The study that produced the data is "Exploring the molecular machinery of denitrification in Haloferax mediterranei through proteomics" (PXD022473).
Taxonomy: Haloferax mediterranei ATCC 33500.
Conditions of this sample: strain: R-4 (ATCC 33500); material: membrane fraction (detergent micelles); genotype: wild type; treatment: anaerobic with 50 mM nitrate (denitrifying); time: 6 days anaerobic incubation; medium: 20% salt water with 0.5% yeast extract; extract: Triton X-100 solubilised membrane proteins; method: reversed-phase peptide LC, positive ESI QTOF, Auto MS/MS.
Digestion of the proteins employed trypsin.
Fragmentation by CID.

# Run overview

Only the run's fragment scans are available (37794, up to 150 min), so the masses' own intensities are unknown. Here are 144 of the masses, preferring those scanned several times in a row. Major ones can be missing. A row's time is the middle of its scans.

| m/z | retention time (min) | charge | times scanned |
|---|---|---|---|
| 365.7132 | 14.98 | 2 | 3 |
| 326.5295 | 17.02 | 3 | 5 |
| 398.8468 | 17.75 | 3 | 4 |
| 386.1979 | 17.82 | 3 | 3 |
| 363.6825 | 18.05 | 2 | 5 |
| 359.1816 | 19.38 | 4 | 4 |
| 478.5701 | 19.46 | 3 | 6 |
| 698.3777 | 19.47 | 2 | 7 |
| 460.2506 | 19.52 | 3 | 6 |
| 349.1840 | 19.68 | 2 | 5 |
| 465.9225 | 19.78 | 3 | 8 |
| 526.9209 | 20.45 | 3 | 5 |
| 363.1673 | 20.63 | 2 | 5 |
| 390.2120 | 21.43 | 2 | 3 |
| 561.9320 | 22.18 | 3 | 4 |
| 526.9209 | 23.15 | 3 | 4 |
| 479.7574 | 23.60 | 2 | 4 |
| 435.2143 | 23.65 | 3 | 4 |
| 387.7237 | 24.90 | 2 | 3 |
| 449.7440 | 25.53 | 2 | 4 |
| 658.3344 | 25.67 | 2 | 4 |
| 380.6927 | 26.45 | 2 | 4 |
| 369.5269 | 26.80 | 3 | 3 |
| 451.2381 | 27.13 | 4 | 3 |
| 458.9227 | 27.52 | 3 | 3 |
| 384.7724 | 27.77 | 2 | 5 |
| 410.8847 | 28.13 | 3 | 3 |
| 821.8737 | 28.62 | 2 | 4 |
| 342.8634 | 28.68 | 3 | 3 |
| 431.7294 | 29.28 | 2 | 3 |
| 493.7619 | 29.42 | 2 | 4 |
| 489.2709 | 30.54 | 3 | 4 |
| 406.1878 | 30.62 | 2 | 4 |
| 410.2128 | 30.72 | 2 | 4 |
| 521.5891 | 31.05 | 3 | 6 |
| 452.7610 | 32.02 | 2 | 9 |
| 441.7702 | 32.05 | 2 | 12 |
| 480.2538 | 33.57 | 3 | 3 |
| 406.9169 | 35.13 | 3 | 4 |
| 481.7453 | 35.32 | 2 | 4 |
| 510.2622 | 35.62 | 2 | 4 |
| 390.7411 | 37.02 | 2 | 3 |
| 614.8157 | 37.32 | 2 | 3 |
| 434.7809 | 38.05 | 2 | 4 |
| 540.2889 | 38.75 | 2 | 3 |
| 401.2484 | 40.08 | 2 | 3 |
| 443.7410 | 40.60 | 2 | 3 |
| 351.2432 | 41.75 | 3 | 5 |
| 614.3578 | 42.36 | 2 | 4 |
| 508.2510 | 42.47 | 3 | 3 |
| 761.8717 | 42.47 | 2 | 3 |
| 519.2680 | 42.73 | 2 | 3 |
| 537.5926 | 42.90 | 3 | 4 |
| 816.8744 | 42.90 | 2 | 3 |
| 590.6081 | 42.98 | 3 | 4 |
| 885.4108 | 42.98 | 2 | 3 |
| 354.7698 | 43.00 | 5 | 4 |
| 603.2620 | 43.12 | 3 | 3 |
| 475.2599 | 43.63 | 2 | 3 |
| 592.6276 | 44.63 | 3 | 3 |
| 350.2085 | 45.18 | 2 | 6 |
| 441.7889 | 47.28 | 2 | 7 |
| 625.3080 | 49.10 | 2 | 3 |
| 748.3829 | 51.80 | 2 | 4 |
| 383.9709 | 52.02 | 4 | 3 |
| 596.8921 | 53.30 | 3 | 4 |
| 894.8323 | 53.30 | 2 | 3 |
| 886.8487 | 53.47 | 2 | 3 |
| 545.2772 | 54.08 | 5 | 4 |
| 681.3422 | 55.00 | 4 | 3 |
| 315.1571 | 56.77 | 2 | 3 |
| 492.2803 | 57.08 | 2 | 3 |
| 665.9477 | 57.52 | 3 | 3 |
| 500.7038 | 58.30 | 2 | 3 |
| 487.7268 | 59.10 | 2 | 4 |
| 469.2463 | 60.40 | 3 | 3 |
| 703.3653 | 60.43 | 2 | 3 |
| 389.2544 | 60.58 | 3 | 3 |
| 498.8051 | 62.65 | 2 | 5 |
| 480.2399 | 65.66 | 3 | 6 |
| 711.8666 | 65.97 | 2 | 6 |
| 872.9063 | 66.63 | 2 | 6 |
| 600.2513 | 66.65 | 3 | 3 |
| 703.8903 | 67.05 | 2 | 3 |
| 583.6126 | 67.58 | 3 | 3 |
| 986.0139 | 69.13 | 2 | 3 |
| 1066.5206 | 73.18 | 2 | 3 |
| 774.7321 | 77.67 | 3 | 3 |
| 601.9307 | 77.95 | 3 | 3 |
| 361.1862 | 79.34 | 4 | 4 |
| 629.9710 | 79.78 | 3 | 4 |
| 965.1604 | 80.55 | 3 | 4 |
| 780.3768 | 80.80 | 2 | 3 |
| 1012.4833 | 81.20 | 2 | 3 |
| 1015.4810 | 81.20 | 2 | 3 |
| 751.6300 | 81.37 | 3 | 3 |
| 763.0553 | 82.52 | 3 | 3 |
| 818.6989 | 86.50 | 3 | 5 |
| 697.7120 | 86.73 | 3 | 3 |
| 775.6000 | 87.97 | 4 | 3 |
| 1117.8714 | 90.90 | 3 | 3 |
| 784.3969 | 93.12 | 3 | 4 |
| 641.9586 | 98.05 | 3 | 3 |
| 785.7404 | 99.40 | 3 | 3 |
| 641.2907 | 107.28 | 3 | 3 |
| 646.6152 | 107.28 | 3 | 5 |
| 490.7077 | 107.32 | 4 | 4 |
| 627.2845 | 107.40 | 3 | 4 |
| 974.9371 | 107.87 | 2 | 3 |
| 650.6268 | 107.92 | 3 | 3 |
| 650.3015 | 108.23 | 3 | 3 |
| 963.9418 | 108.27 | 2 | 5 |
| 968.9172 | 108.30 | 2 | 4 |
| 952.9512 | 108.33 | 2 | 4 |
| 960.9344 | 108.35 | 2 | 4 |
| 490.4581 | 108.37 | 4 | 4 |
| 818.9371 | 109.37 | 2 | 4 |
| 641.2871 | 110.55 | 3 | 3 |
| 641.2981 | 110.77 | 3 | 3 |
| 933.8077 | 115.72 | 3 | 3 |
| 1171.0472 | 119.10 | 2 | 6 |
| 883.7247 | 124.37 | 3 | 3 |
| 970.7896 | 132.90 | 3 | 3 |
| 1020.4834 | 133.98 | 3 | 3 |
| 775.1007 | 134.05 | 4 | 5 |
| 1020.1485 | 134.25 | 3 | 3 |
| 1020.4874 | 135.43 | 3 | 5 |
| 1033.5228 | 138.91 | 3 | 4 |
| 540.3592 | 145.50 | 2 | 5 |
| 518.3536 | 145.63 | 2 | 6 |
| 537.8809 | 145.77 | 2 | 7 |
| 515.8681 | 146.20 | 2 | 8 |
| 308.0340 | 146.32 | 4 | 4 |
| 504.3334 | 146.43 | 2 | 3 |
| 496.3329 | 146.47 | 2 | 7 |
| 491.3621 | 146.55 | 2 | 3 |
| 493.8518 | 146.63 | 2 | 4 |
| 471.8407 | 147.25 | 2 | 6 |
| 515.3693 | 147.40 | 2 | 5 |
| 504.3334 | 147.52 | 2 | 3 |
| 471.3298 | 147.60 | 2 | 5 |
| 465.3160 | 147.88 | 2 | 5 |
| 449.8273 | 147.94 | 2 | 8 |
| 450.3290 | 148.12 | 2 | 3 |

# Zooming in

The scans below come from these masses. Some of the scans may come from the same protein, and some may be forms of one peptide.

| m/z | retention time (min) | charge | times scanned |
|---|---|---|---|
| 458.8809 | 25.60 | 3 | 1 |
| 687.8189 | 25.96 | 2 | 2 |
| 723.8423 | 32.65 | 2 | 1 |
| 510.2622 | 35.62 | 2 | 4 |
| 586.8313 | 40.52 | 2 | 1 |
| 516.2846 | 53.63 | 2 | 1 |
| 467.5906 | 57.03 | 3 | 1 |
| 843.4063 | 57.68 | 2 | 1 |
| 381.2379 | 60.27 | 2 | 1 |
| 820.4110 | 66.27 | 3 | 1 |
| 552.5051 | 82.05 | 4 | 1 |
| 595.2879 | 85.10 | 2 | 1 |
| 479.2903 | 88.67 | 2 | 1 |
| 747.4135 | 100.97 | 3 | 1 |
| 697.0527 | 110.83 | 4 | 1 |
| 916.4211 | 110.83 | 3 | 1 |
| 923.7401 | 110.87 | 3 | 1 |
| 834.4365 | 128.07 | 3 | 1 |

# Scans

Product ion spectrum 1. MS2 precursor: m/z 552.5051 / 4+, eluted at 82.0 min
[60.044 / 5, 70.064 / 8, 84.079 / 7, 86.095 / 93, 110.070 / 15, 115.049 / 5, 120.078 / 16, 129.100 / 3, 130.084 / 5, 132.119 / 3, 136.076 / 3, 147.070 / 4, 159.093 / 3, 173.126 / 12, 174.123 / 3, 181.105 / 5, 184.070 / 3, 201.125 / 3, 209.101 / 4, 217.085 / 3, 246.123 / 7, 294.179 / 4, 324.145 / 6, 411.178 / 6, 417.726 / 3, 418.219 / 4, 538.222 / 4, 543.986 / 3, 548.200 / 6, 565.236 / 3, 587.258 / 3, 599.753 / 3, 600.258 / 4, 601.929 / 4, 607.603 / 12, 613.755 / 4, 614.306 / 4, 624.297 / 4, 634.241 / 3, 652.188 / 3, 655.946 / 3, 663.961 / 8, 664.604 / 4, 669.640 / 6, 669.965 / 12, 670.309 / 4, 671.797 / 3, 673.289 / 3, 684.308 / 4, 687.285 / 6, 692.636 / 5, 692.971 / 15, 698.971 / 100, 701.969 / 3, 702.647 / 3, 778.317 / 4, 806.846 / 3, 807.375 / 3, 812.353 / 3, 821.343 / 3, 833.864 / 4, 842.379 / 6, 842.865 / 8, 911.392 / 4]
Peak labels: -
Top hit: no reliable match

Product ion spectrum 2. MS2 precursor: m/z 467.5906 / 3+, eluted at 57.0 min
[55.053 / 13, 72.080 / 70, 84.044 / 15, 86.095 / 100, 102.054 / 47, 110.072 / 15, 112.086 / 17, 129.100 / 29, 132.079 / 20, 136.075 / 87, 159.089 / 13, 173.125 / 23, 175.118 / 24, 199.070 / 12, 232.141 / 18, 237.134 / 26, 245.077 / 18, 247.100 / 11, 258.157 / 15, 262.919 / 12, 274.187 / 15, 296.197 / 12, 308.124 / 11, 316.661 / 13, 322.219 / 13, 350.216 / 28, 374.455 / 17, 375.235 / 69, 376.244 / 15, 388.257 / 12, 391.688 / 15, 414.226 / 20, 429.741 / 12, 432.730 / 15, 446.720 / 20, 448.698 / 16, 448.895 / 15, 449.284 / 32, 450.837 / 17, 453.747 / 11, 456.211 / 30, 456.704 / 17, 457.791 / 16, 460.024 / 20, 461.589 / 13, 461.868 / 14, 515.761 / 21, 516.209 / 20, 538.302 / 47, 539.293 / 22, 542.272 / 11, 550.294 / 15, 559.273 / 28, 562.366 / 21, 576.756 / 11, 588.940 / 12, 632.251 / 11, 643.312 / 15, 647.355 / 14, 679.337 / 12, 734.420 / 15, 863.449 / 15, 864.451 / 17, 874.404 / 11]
Peak labels:
y1 175.118
y2 274.187
y3 375.235
y4 538.302
y6^2+ 391.688
b2 237.134
b3 350.216
b4 449.284
b5 562.366
b7 734.420
b8 863.449
a3 322.219
precursor-H2O^3+ 461.589
internal-DE 245.077
V immonium 72.080
E-H2O immonium 84.044
L/I immonium 86.095
E immonium 102.054
H immonium 110.072
R-NH3 immonium 112.086
Y immonium 136.075
Top hit: VHLVLGDEYTVR
Confidence: 99%

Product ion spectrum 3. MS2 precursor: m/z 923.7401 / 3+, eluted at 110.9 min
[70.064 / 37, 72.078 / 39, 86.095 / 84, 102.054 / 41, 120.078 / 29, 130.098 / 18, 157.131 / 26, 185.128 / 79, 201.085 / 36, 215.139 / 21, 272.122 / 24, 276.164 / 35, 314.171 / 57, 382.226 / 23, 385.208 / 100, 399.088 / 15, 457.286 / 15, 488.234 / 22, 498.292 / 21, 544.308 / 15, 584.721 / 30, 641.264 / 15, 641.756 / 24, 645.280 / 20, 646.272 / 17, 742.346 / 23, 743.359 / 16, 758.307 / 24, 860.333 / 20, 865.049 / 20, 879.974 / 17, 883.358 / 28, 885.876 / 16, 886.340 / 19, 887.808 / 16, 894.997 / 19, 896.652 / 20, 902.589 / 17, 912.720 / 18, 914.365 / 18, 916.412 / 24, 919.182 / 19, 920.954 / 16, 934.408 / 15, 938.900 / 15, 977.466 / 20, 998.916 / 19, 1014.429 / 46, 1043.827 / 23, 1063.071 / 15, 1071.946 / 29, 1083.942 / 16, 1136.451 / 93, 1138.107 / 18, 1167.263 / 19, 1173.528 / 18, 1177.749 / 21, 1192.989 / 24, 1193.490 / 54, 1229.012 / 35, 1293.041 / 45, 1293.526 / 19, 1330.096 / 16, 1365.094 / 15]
Peak labels:
y2 276.164
y10^2+ 584.721
y11^2+ 641.264
y15^2+ 883.358
y17^2+ 1014.429
y18^2+ 1071.946
y19^2+ 1136.451
y20^2+ 1192.989
y22^2+ 1293.041
b2 185.128
b3 314.171
b4 385.208
b5 498.292
a2 157.131
internal-AE 201.085
internal-AEA 272.122
P immonium 70.064
L/I immonium 86.095
E immonium 102.054
F immonium 120.078
y20^2+ isotope 1193.490
Top hit: IAEALEDYVESFVLC[Carbamidomethyl]SEC[Carbamidomethyl]GSPDTR, carrying a sodium ion in place of a proton (+21.982 Da) at an undetermined site
Confidence: 25%
Also possible: something unlisted 75%

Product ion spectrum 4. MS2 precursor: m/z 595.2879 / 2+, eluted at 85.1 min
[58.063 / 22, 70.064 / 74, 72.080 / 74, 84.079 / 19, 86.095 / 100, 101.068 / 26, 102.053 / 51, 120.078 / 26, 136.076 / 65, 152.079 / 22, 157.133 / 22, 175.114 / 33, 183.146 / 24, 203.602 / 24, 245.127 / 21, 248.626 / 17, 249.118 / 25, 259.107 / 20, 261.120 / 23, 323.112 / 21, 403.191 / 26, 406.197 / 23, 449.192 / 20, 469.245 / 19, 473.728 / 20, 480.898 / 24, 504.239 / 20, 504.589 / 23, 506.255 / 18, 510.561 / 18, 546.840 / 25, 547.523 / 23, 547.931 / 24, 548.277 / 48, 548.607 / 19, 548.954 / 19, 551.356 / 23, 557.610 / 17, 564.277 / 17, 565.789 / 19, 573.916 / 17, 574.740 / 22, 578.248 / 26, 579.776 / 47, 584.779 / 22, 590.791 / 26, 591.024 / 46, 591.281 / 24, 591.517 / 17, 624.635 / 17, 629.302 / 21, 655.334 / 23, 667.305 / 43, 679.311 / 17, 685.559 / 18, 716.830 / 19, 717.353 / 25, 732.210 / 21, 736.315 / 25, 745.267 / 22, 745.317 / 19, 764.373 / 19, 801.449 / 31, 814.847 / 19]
Peak labels: -
Top hit: no confident match

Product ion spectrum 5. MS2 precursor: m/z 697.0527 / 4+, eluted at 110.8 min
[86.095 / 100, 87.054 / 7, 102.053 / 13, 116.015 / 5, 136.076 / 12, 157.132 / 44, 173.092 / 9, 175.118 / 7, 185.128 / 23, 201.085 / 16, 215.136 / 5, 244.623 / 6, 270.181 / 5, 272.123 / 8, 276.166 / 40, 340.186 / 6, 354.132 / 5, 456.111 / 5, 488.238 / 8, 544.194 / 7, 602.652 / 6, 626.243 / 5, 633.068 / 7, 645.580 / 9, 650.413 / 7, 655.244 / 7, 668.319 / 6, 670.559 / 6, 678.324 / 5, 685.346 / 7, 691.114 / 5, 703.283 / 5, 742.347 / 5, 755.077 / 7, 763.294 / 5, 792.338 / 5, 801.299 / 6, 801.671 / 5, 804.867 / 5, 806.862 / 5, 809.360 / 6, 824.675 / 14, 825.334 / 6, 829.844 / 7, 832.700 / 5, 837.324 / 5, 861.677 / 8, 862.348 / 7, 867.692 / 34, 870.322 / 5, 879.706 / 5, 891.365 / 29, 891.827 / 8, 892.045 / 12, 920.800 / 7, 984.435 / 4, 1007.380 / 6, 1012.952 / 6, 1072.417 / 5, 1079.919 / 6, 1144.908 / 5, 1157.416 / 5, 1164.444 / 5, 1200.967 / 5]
Peak labels:
y1 175.118
y2 276.166
y4 488.238
y4^2+ 244.623
y7 792.338
y15^2+ 891.365
y18^2+ 1079.919
y20^2+ 1200.967
b2 185.128
b7 742.347
a2 157.132
internal-AE-CO 173.092
internal-AE 201.085
internal-AEA 272.123
L/I immonium 86.095
E immonium 102.053
Y immonium 136.076
Top hit: IAEALEDYVESFVLC[Carbamidomethyl]SEC[Carbamidomethyl]GSPDTR plus a potassium ion in place of a proton (+37.956 Da), site not determined
Confidence: 40%
Also possible: something unlisted 60%

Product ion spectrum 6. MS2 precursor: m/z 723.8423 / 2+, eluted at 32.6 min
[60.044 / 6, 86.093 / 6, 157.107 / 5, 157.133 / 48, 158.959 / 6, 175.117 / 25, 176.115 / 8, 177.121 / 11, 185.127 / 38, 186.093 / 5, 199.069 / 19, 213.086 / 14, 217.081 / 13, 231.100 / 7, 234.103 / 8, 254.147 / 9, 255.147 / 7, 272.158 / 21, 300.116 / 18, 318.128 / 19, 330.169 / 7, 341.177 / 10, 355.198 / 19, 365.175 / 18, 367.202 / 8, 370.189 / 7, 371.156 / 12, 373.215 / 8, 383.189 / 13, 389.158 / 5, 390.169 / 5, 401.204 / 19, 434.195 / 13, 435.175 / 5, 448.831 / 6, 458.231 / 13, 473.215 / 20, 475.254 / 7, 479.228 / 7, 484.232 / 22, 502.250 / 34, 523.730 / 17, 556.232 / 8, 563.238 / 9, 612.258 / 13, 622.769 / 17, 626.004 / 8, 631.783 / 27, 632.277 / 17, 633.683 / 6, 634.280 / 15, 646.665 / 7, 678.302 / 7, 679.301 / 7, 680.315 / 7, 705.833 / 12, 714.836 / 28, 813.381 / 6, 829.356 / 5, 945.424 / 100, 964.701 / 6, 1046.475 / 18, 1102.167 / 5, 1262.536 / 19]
Peak labels:
y1 175.117
y4 434.195
y5 563.238
y6 634.280
y9 945.424
y9^2+ 473.215
y10 1046.475
y12 1262.536
y12^2+ 631.783
b2 185.127
b3 272.158
b4 401.204
b5 502.250
y1-H2O 157.107
y12-H2O^2+ 622.769
b3-H2O 254.147
b4-H2O 383.189
b5-H2O 484.232
a2 157.133
precursor-H2O^2+ 714.836
internal-SE-H2O 199.069
internal-PD 213.086
internal-SE 217.081
internal-SET-H2O 300.116
internal-SET 318.128
S immonium 60.044
L/I immonium 86.093
Top hit: ALSETPDVAESGDR
Confidence: 99%

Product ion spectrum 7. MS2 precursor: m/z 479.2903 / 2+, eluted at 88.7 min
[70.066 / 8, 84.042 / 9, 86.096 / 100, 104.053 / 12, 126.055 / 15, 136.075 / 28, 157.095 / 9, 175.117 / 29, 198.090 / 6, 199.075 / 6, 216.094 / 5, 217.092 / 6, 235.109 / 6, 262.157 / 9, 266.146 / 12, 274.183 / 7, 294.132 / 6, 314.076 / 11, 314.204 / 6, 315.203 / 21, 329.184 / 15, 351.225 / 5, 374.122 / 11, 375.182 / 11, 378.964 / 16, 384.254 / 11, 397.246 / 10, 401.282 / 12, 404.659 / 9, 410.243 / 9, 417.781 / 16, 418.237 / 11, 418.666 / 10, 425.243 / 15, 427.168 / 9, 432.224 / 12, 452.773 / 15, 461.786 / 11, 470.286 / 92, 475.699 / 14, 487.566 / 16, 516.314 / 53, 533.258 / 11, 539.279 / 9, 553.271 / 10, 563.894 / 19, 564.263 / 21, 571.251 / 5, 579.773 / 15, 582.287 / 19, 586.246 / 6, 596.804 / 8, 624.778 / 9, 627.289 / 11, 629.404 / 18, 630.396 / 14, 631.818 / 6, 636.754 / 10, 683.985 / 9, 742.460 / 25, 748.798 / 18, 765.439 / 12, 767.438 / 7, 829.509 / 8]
Peak labels:
y1 175.117
y3 401.282
y4 516.314
y5 629.404
y5^2+ 315.203
y7 829.509
b2 216.094
b3 329.184
y3-NH3 384.254
b2-H2O 198.090
b2-NH3 199.075
b4-NH3 425.243
b5-H2O 539.279
b7-H2O 765.439
precursor-H2O^2+ 470.286
internal-SLL 314.204
L/I immonium 86.096
Top hit: QSLLDLLR
Confidence: 99%

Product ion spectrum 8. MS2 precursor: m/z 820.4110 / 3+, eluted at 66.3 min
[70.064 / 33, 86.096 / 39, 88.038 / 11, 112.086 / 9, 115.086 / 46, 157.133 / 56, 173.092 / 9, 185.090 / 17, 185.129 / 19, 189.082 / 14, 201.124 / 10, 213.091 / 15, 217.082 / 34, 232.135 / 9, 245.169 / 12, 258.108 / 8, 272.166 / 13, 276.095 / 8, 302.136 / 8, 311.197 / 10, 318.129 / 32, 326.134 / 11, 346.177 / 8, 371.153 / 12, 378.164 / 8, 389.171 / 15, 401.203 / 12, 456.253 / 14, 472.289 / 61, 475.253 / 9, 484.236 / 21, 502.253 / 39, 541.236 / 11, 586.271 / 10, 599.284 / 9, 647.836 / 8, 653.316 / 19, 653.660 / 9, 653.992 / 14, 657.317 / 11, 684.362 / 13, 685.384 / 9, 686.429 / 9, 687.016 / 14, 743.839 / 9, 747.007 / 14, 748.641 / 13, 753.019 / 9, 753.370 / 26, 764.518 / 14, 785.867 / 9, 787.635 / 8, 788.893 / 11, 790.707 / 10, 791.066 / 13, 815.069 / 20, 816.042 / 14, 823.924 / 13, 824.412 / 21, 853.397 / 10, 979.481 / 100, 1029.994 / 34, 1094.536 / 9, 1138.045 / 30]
Compared with scan 6, this peptide measures about 1012.54 Da heavier. Shared peaks include that scan's b2, b3, b4 and b5. Moved by the same mass, divided by the ion's charge: scan 6's y9^2+ to 979.481 (y18^2+ here), y12^2+ to 1138.045 (y21^2+ here).
Peak labels:
y4 472.289
y6 684.362
y15^2+ 823.924
y18^2+ 979.481
y19^2+ 1029.994
y20^2+ 1094.536
y21^2+ 1138.045
b2 185.129
b3 272.166
b4 401.203
b5 502.253
b5-H2O 484.236
a2 157.133
internal-LS 201.124
internal-SE 217.082
internal-SET 318.129
P immonium 70.064
L/I immonium 86.096
R-NH3 immonium 112.086
Top hit: ALSETPDVAESGDRFTVPDPTVR
Confidence: 90%

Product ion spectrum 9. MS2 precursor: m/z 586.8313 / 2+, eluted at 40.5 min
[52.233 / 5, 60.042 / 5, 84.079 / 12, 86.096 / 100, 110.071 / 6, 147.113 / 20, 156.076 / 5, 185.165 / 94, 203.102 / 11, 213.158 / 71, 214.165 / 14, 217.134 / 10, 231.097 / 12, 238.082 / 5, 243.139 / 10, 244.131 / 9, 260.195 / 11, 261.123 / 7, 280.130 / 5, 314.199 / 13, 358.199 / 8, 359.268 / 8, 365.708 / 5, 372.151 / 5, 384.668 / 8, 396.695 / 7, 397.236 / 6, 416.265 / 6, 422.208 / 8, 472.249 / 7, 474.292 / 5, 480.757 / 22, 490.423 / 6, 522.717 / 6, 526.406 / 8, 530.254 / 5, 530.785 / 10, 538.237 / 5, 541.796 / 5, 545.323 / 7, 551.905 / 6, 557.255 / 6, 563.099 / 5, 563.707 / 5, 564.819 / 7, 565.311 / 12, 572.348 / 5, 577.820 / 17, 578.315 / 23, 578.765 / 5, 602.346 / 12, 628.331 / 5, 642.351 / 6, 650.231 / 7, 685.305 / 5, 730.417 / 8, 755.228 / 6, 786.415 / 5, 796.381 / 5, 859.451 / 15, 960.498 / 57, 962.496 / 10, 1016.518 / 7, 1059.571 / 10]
Peak labels:
y1 147.113
y2 260.195
y3 359.268
y4 474.292
y5 545.323
y6 602.346
y7 730.417
y7^2+ 365.708
y8 859.451
y9 960.498
y9^2+ 480.757
y10 1059.571
b2 213.158
b6 628.331
y9-NH3^2+ 472.249
b8-H2O 796.381
a2 185.165
precursor-H2O^2+ 577.820
precursor-NH3^2+ 578.315
internal-TE-CO 203.102
internal-TE 231.097
internal-QGAD 372.151
L/I immonium 86.096
Top hit: IVTEQGADVLK
Confidence: 99%

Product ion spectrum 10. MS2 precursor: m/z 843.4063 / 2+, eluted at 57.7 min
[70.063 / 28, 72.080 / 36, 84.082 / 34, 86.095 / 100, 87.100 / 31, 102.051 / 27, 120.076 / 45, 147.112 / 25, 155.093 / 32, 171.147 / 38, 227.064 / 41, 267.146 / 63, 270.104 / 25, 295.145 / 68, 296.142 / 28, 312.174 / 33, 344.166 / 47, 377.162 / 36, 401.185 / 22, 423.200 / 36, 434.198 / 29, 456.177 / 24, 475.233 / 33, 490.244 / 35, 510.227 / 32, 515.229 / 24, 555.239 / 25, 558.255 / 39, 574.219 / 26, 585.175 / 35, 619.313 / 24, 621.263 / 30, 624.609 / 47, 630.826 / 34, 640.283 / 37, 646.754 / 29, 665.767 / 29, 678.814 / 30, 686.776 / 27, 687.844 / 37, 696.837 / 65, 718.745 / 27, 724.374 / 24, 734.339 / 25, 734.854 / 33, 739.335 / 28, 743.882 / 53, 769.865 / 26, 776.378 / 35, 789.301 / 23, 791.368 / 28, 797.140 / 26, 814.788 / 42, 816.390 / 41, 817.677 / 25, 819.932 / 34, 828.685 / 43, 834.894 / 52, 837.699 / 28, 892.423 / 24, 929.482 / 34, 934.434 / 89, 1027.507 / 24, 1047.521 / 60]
Peak labels:
y1 147.112
y3 377.162
y4 490.244
y7 776.378
y9 934.434
y10 1047.521
y14^2+ 769.865
b2 295.145
b3 423.200
b4 510.227
b5-H2O 621.263
b6-H2O 734.339
b7-H2O 791.368
b8-H2O 892.423
a2 267.146
precursor-NH3^2+ 834.894
L/I immonium 86.095
Top hit: FFQSELGTSAQIDDK
Confidence: 99%

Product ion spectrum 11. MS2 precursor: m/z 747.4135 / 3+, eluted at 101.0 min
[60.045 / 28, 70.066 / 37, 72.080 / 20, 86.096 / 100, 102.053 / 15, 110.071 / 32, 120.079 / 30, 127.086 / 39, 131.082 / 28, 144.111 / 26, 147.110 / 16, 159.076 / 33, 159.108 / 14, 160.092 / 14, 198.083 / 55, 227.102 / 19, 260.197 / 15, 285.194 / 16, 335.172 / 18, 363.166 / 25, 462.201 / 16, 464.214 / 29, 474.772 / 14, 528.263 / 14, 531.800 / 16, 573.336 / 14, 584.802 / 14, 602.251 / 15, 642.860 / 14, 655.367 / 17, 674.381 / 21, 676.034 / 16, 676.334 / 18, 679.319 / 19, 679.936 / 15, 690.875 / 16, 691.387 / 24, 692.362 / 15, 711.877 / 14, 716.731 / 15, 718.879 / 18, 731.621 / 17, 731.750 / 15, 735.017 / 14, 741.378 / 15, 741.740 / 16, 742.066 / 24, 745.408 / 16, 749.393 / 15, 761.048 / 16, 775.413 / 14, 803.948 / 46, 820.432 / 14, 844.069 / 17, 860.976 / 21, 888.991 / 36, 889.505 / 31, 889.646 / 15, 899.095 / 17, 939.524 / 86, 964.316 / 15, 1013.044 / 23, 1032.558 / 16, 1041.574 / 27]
Peak labels:
y1 147.110
y2 260.197
y6 674.381
y7 745.408
y13^2+ 718.879
y15^2+ 803.948
y17^2+ 888.991
y18^2+ 939.524
y19^2+ 1013.044
y20^2+ 1041.574
b2 159.076
b4 363.166
b5 464.214
b11^2+ 528.263
b12^2+ 584.802
y20-H2O^2+ 1032.558
b16-NH3^2+ 775.413
a2 131.082
a4 335.172
precursor-NH3^3+ 741.740
S immonium 60.045
V immonium 72.080
L/I immonium 86.096
H immonium 110.071
F immonium 120.079
Top hit: ASGFTGIAVNHLDVLAGLDEIK
Confidence: 90%

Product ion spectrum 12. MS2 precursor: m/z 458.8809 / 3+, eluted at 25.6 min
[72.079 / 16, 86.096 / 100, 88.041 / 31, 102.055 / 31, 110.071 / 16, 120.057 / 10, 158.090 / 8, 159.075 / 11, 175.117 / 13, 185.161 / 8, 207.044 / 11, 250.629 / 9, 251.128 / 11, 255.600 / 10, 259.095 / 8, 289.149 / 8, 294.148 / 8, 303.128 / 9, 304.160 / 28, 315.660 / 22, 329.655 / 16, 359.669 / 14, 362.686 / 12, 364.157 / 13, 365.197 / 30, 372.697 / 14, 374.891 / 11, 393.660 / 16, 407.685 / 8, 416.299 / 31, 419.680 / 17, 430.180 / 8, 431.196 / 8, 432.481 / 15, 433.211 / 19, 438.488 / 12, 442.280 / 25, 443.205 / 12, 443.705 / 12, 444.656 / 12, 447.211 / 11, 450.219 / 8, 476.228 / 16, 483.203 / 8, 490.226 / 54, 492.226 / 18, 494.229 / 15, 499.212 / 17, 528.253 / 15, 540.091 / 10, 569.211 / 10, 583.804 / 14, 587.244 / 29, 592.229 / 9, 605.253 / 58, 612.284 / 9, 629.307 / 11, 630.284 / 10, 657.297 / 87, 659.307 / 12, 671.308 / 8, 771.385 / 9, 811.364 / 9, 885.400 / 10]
Peak labels:
y1 175.117
y2 304.160
y3 433.211
y4 490.226
y5 605.253
y5^2+ 303.128
y6^2+ 359.669
b4 365.197
b5 528.253
b6 657.297
b8 885.400
b8^2+ 443.205
y1-NH3 158.090
y5-H2O 587.244
V immonium 72.079
L/I immonium 86.096
E immonium 102.055
H immonium 110.071
b8^2+ isotope 443.705
Top hit: VGHAYELDGEER
Confidence: 99%

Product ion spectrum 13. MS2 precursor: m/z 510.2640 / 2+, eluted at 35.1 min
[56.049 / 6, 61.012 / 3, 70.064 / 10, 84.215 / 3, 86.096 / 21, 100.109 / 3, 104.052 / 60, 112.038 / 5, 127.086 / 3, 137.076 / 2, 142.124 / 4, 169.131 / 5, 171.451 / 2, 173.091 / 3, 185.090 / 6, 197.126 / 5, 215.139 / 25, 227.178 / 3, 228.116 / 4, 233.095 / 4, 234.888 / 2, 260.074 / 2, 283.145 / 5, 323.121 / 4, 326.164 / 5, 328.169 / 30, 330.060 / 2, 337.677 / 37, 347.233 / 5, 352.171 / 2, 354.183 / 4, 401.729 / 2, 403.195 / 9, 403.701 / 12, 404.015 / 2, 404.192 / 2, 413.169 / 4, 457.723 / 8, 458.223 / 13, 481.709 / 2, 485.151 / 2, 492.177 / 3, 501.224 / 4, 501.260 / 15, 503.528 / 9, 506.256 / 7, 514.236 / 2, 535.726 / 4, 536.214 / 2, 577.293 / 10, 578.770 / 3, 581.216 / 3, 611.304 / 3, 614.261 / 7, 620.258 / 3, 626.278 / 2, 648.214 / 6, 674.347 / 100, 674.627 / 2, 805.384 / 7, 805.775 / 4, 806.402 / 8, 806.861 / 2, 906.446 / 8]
Peak labels:
y4 506.256
y5 577.293
y6 674.347
y6^2+ 337.677
y7 805.384
y7^2+ 403.195
b2 215.139
b2-H2O 197.126
b3-H2O 328.169
precursor-H2O^2+ 501.260
internal-AT 173.091
internal-TM 233.095
P immonium 70.064
L/I immonium 86.096
M immonium 104.052
Top hit: LTMPATTER
Confidence: 99%

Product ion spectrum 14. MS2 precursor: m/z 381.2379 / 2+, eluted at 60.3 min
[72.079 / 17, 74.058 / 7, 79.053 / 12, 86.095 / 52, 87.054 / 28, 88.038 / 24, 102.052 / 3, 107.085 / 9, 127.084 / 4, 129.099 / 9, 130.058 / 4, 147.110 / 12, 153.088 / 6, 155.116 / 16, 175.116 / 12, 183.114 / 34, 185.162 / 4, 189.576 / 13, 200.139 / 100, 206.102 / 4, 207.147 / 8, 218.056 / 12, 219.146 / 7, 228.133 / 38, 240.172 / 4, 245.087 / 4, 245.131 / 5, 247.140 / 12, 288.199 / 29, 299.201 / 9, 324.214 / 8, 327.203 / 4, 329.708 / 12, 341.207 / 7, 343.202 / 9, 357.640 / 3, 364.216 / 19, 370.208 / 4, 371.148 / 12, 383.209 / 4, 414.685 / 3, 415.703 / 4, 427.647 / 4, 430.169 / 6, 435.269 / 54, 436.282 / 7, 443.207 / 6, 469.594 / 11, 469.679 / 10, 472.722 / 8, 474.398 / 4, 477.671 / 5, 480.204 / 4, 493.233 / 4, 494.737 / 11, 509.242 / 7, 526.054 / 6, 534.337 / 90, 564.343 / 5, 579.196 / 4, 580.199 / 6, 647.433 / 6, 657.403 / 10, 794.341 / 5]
Peak labels: -
Top hit: unassigned

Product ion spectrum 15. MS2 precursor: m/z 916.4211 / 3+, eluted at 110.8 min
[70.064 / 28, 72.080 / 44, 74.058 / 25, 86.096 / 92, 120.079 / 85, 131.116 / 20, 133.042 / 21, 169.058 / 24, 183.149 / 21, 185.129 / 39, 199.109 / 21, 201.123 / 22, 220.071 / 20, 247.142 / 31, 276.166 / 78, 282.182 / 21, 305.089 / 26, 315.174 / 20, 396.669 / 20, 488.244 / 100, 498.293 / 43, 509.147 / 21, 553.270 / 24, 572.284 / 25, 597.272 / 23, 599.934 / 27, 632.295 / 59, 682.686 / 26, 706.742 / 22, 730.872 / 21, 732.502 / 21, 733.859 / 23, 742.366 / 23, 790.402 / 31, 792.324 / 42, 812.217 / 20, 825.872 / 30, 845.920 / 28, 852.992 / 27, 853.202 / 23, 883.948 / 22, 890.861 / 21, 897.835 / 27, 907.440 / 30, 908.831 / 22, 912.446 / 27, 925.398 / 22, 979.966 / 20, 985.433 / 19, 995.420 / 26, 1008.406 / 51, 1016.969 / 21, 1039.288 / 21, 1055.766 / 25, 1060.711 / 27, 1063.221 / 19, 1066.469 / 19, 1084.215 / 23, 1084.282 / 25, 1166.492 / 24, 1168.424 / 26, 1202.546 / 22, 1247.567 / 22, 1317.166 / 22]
Peak labels:
y2 276.166
y4 488.244
y6 632.295
y7 792.324
y7^2+ 396.669
y9 1008.406
y10 1168.424
b2 185.129
b5 498.293
b7 742.366
b11-H2O 1202.546
internal-C[Carbamidomethyl]GS 305.089
P immonium 70.064
V immonium 72.080
L/I immonium 86.096
F immonium 120.079
C(cam) immonium 133.042
Top hit: IAEALEDYVESFVLC[Carbamidomethyl]SEC[Carbamidomethyl]GSPDTR
Confidence: 90%

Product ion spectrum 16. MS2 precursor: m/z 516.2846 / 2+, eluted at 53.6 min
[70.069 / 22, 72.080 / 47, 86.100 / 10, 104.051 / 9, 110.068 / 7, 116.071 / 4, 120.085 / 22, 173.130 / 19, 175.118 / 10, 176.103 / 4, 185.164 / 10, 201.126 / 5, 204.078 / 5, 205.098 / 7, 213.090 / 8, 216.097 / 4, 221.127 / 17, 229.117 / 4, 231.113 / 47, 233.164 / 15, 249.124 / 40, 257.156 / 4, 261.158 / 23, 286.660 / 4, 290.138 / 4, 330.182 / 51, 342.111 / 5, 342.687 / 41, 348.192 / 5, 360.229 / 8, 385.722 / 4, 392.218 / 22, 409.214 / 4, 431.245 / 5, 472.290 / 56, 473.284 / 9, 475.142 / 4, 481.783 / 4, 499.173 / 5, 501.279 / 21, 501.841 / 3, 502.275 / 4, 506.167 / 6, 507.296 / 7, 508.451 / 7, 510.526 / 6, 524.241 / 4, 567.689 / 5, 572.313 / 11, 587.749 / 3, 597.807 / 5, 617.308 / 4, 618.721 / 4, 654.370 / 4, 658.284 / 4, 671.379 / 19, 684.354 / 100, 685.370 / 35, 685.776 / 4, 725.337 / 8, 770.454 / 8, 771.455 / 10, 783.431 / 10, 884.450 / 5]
Peak labels:
y1 175.118
y4 472.290
y6^2+ 342.687
y7 783.431
y7^2+ 392.218
b2 249.124
b3 348.192
y2-NH3 257.156
b2-H2O 231.113
b3-H2O 330.182
a2 221.127
V immonium 72.080
Top hit: FTVPDPTVR
Confidence: 90%

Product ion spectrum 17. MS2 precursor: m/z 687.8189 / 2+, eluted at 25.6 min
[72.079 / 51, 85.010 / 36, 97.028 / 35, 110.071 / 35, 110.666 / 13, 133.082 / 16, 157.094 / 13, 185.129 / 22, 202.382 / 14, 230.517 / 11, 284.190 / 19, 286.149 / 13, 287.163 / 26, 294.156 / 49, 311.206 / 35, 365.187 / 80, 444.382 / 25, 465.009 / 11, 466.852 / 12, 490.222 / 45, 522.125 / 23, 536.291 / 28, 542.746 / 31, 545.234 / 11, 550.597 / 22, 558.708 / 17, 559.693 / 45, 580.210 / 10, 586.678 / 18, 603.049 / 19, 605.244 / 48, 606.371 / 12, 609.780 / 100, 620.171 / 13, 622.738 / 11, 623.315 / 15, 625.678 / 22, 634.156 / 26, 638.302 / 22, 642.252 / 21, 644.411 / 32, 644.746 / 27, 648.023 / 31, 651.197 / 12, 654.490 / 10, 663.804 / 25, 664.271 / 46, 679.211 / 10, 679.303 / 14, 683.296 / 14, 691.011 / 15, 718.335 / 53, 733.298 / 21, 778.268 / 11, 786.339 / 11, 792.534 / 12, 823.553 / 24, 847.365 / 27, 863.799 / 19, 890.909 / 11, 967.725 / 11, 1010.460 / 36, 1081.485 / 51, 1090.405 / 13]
Same neutral mass as scan 12, at another charge and at about the same time. The peaks in common include scan 12's b4, y4 and y5.
Peak labels:
y4 490.222
y5 605.244
y6 718.335
y7 847.365
y8 1010.460
y9 1081.485
y10^2+ 609.780
b3 294.156
b4 365.187
y2-H2O 286.149
precursor-NH3^2+ 679.303
V immonium 72.079
H immonium 110.071
Top hit: VGHAYELDGEER
Confidence: 99%

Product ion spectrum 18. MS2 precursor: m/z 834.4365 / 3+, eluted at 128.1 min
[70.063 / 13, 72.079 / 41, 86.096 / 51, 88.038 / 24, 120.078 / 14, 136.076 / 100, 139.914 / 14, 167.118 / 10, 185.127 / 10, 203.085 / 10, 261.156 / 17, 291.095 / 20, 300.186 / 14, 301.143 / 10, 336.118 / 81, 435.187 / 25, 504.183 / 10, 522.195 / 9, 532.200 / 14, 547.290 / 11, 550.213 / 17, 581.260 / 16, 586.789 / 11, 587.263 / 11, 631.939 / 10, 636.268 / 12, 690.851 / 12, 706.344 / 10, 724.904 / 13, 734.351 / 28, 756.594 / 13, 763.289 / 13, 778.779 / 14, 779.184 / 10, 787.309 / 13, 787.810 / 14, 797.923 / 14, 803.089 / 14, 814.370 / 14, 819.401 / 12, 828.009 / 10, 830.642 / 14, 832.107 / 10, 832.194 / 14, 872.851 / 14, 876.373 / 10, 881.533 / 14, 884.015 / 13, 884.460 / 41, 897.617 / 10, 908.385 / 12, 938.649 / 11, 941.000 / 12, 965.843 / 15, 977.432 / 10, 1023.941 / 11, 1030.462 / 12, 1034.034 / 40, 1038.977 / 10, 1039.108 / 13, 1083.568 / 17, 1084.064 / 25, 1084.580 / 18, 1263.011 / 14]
Peak labels:
y3 261.156
y18^2+ 884.460
y19^2+ 941.000
y21^2+ 1034.034
y22^2+ 1083.568
b3 336.118
b4 435.187
b5 550.213
y11-H2O^2+ 547.290
b5-H2O 532.200
a1 88.038
internal-AL 185.127
V immonium 72.079
L/I immonium 86.096
Y immonium 136.076
y22^2+ isotope 1084.064
Top hit: DGYVDALVTTGANLTHDAIEAIGGK
Confidence: 90%

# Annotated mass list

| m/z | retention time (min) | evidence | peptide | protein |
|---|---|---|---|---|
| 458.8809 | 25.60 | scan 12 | VGHAYELDGEER | purA |
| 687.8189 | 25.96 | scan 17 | VGHAYELDGEER | purA |
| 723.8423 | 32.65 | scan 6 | ALSETPDVAESGDR | eif2B1 |
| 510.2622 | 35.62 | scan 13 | LTMPATTER | purA |
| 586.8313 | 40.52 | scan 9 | IVTEQGADVLK | eif2B1 |
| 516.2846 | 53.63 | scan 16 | FTVPDPTVR | eif2B1 |
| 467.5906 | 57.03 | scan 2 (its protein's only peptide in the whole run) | VHLVLGDEYTVR | trmY (rests on one peptide) |
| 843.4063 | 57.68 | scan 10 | FFQSELGTSAQIDDK | eif2B1 |
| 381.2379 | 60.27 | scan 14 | unlabelled | - |
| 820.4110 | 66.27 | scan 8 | ALSETPDVAESGDRFTVPDPTVR | eif2B1 |
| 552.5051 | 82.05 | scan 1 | unlabelled | - |
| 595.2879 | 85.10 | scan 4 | unlabelled | - |
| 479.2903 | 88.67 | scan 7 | QSLLDLLR | lrp |
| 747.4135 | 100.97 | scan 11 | ASGFTGIAVNHLDVLAGLDEIK | purA |
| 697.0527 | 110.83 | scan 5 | IAEALEDYVESFVLC[Carbamidomethyl]SEC[Carbamidomethyl]GSPDTR with a potassium ion in place of a proton (+37.956 Da) (unlocalised) (only a guess) | eif2B1, if the peptide is right |
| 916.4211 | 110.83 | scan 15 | IAEALEDYVESFVLC[Carbamidomethyl]SEC[Carbamidomethyl]GSPDTR | eif2B1 |
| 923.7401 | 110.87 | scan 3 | IAEALEDYVESFVLC[Carbamidomethyl]SEC[Carbamidomethyl]GSPDTR plus a sodium ion in place of a proton (+21.982 Da), site not determined (only a guess) | eif2B1, if the peptide is right |
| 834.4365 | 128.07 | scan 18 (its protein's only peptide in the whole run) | DGYVDALVTTGANLTHDAIEAIGGK | dhs (rests on one peptide) |

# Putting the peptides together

- Scans 6, 8, 9, 10, 15 and 16: 6 peptides of Translation initiation factor 2 subunit beta (eif2B1, I3R5G5). These scans cover residues 10-32, 60-74 and 88-122 of its 135 residues. Scans 3 and 5 may belong here too.
- Scans 11, 12, 13 and 17: 3 peptides of Adenylosuccinate synthetase (purA, I3R3P6). These scans cover residues 331-373 of its 443 residues.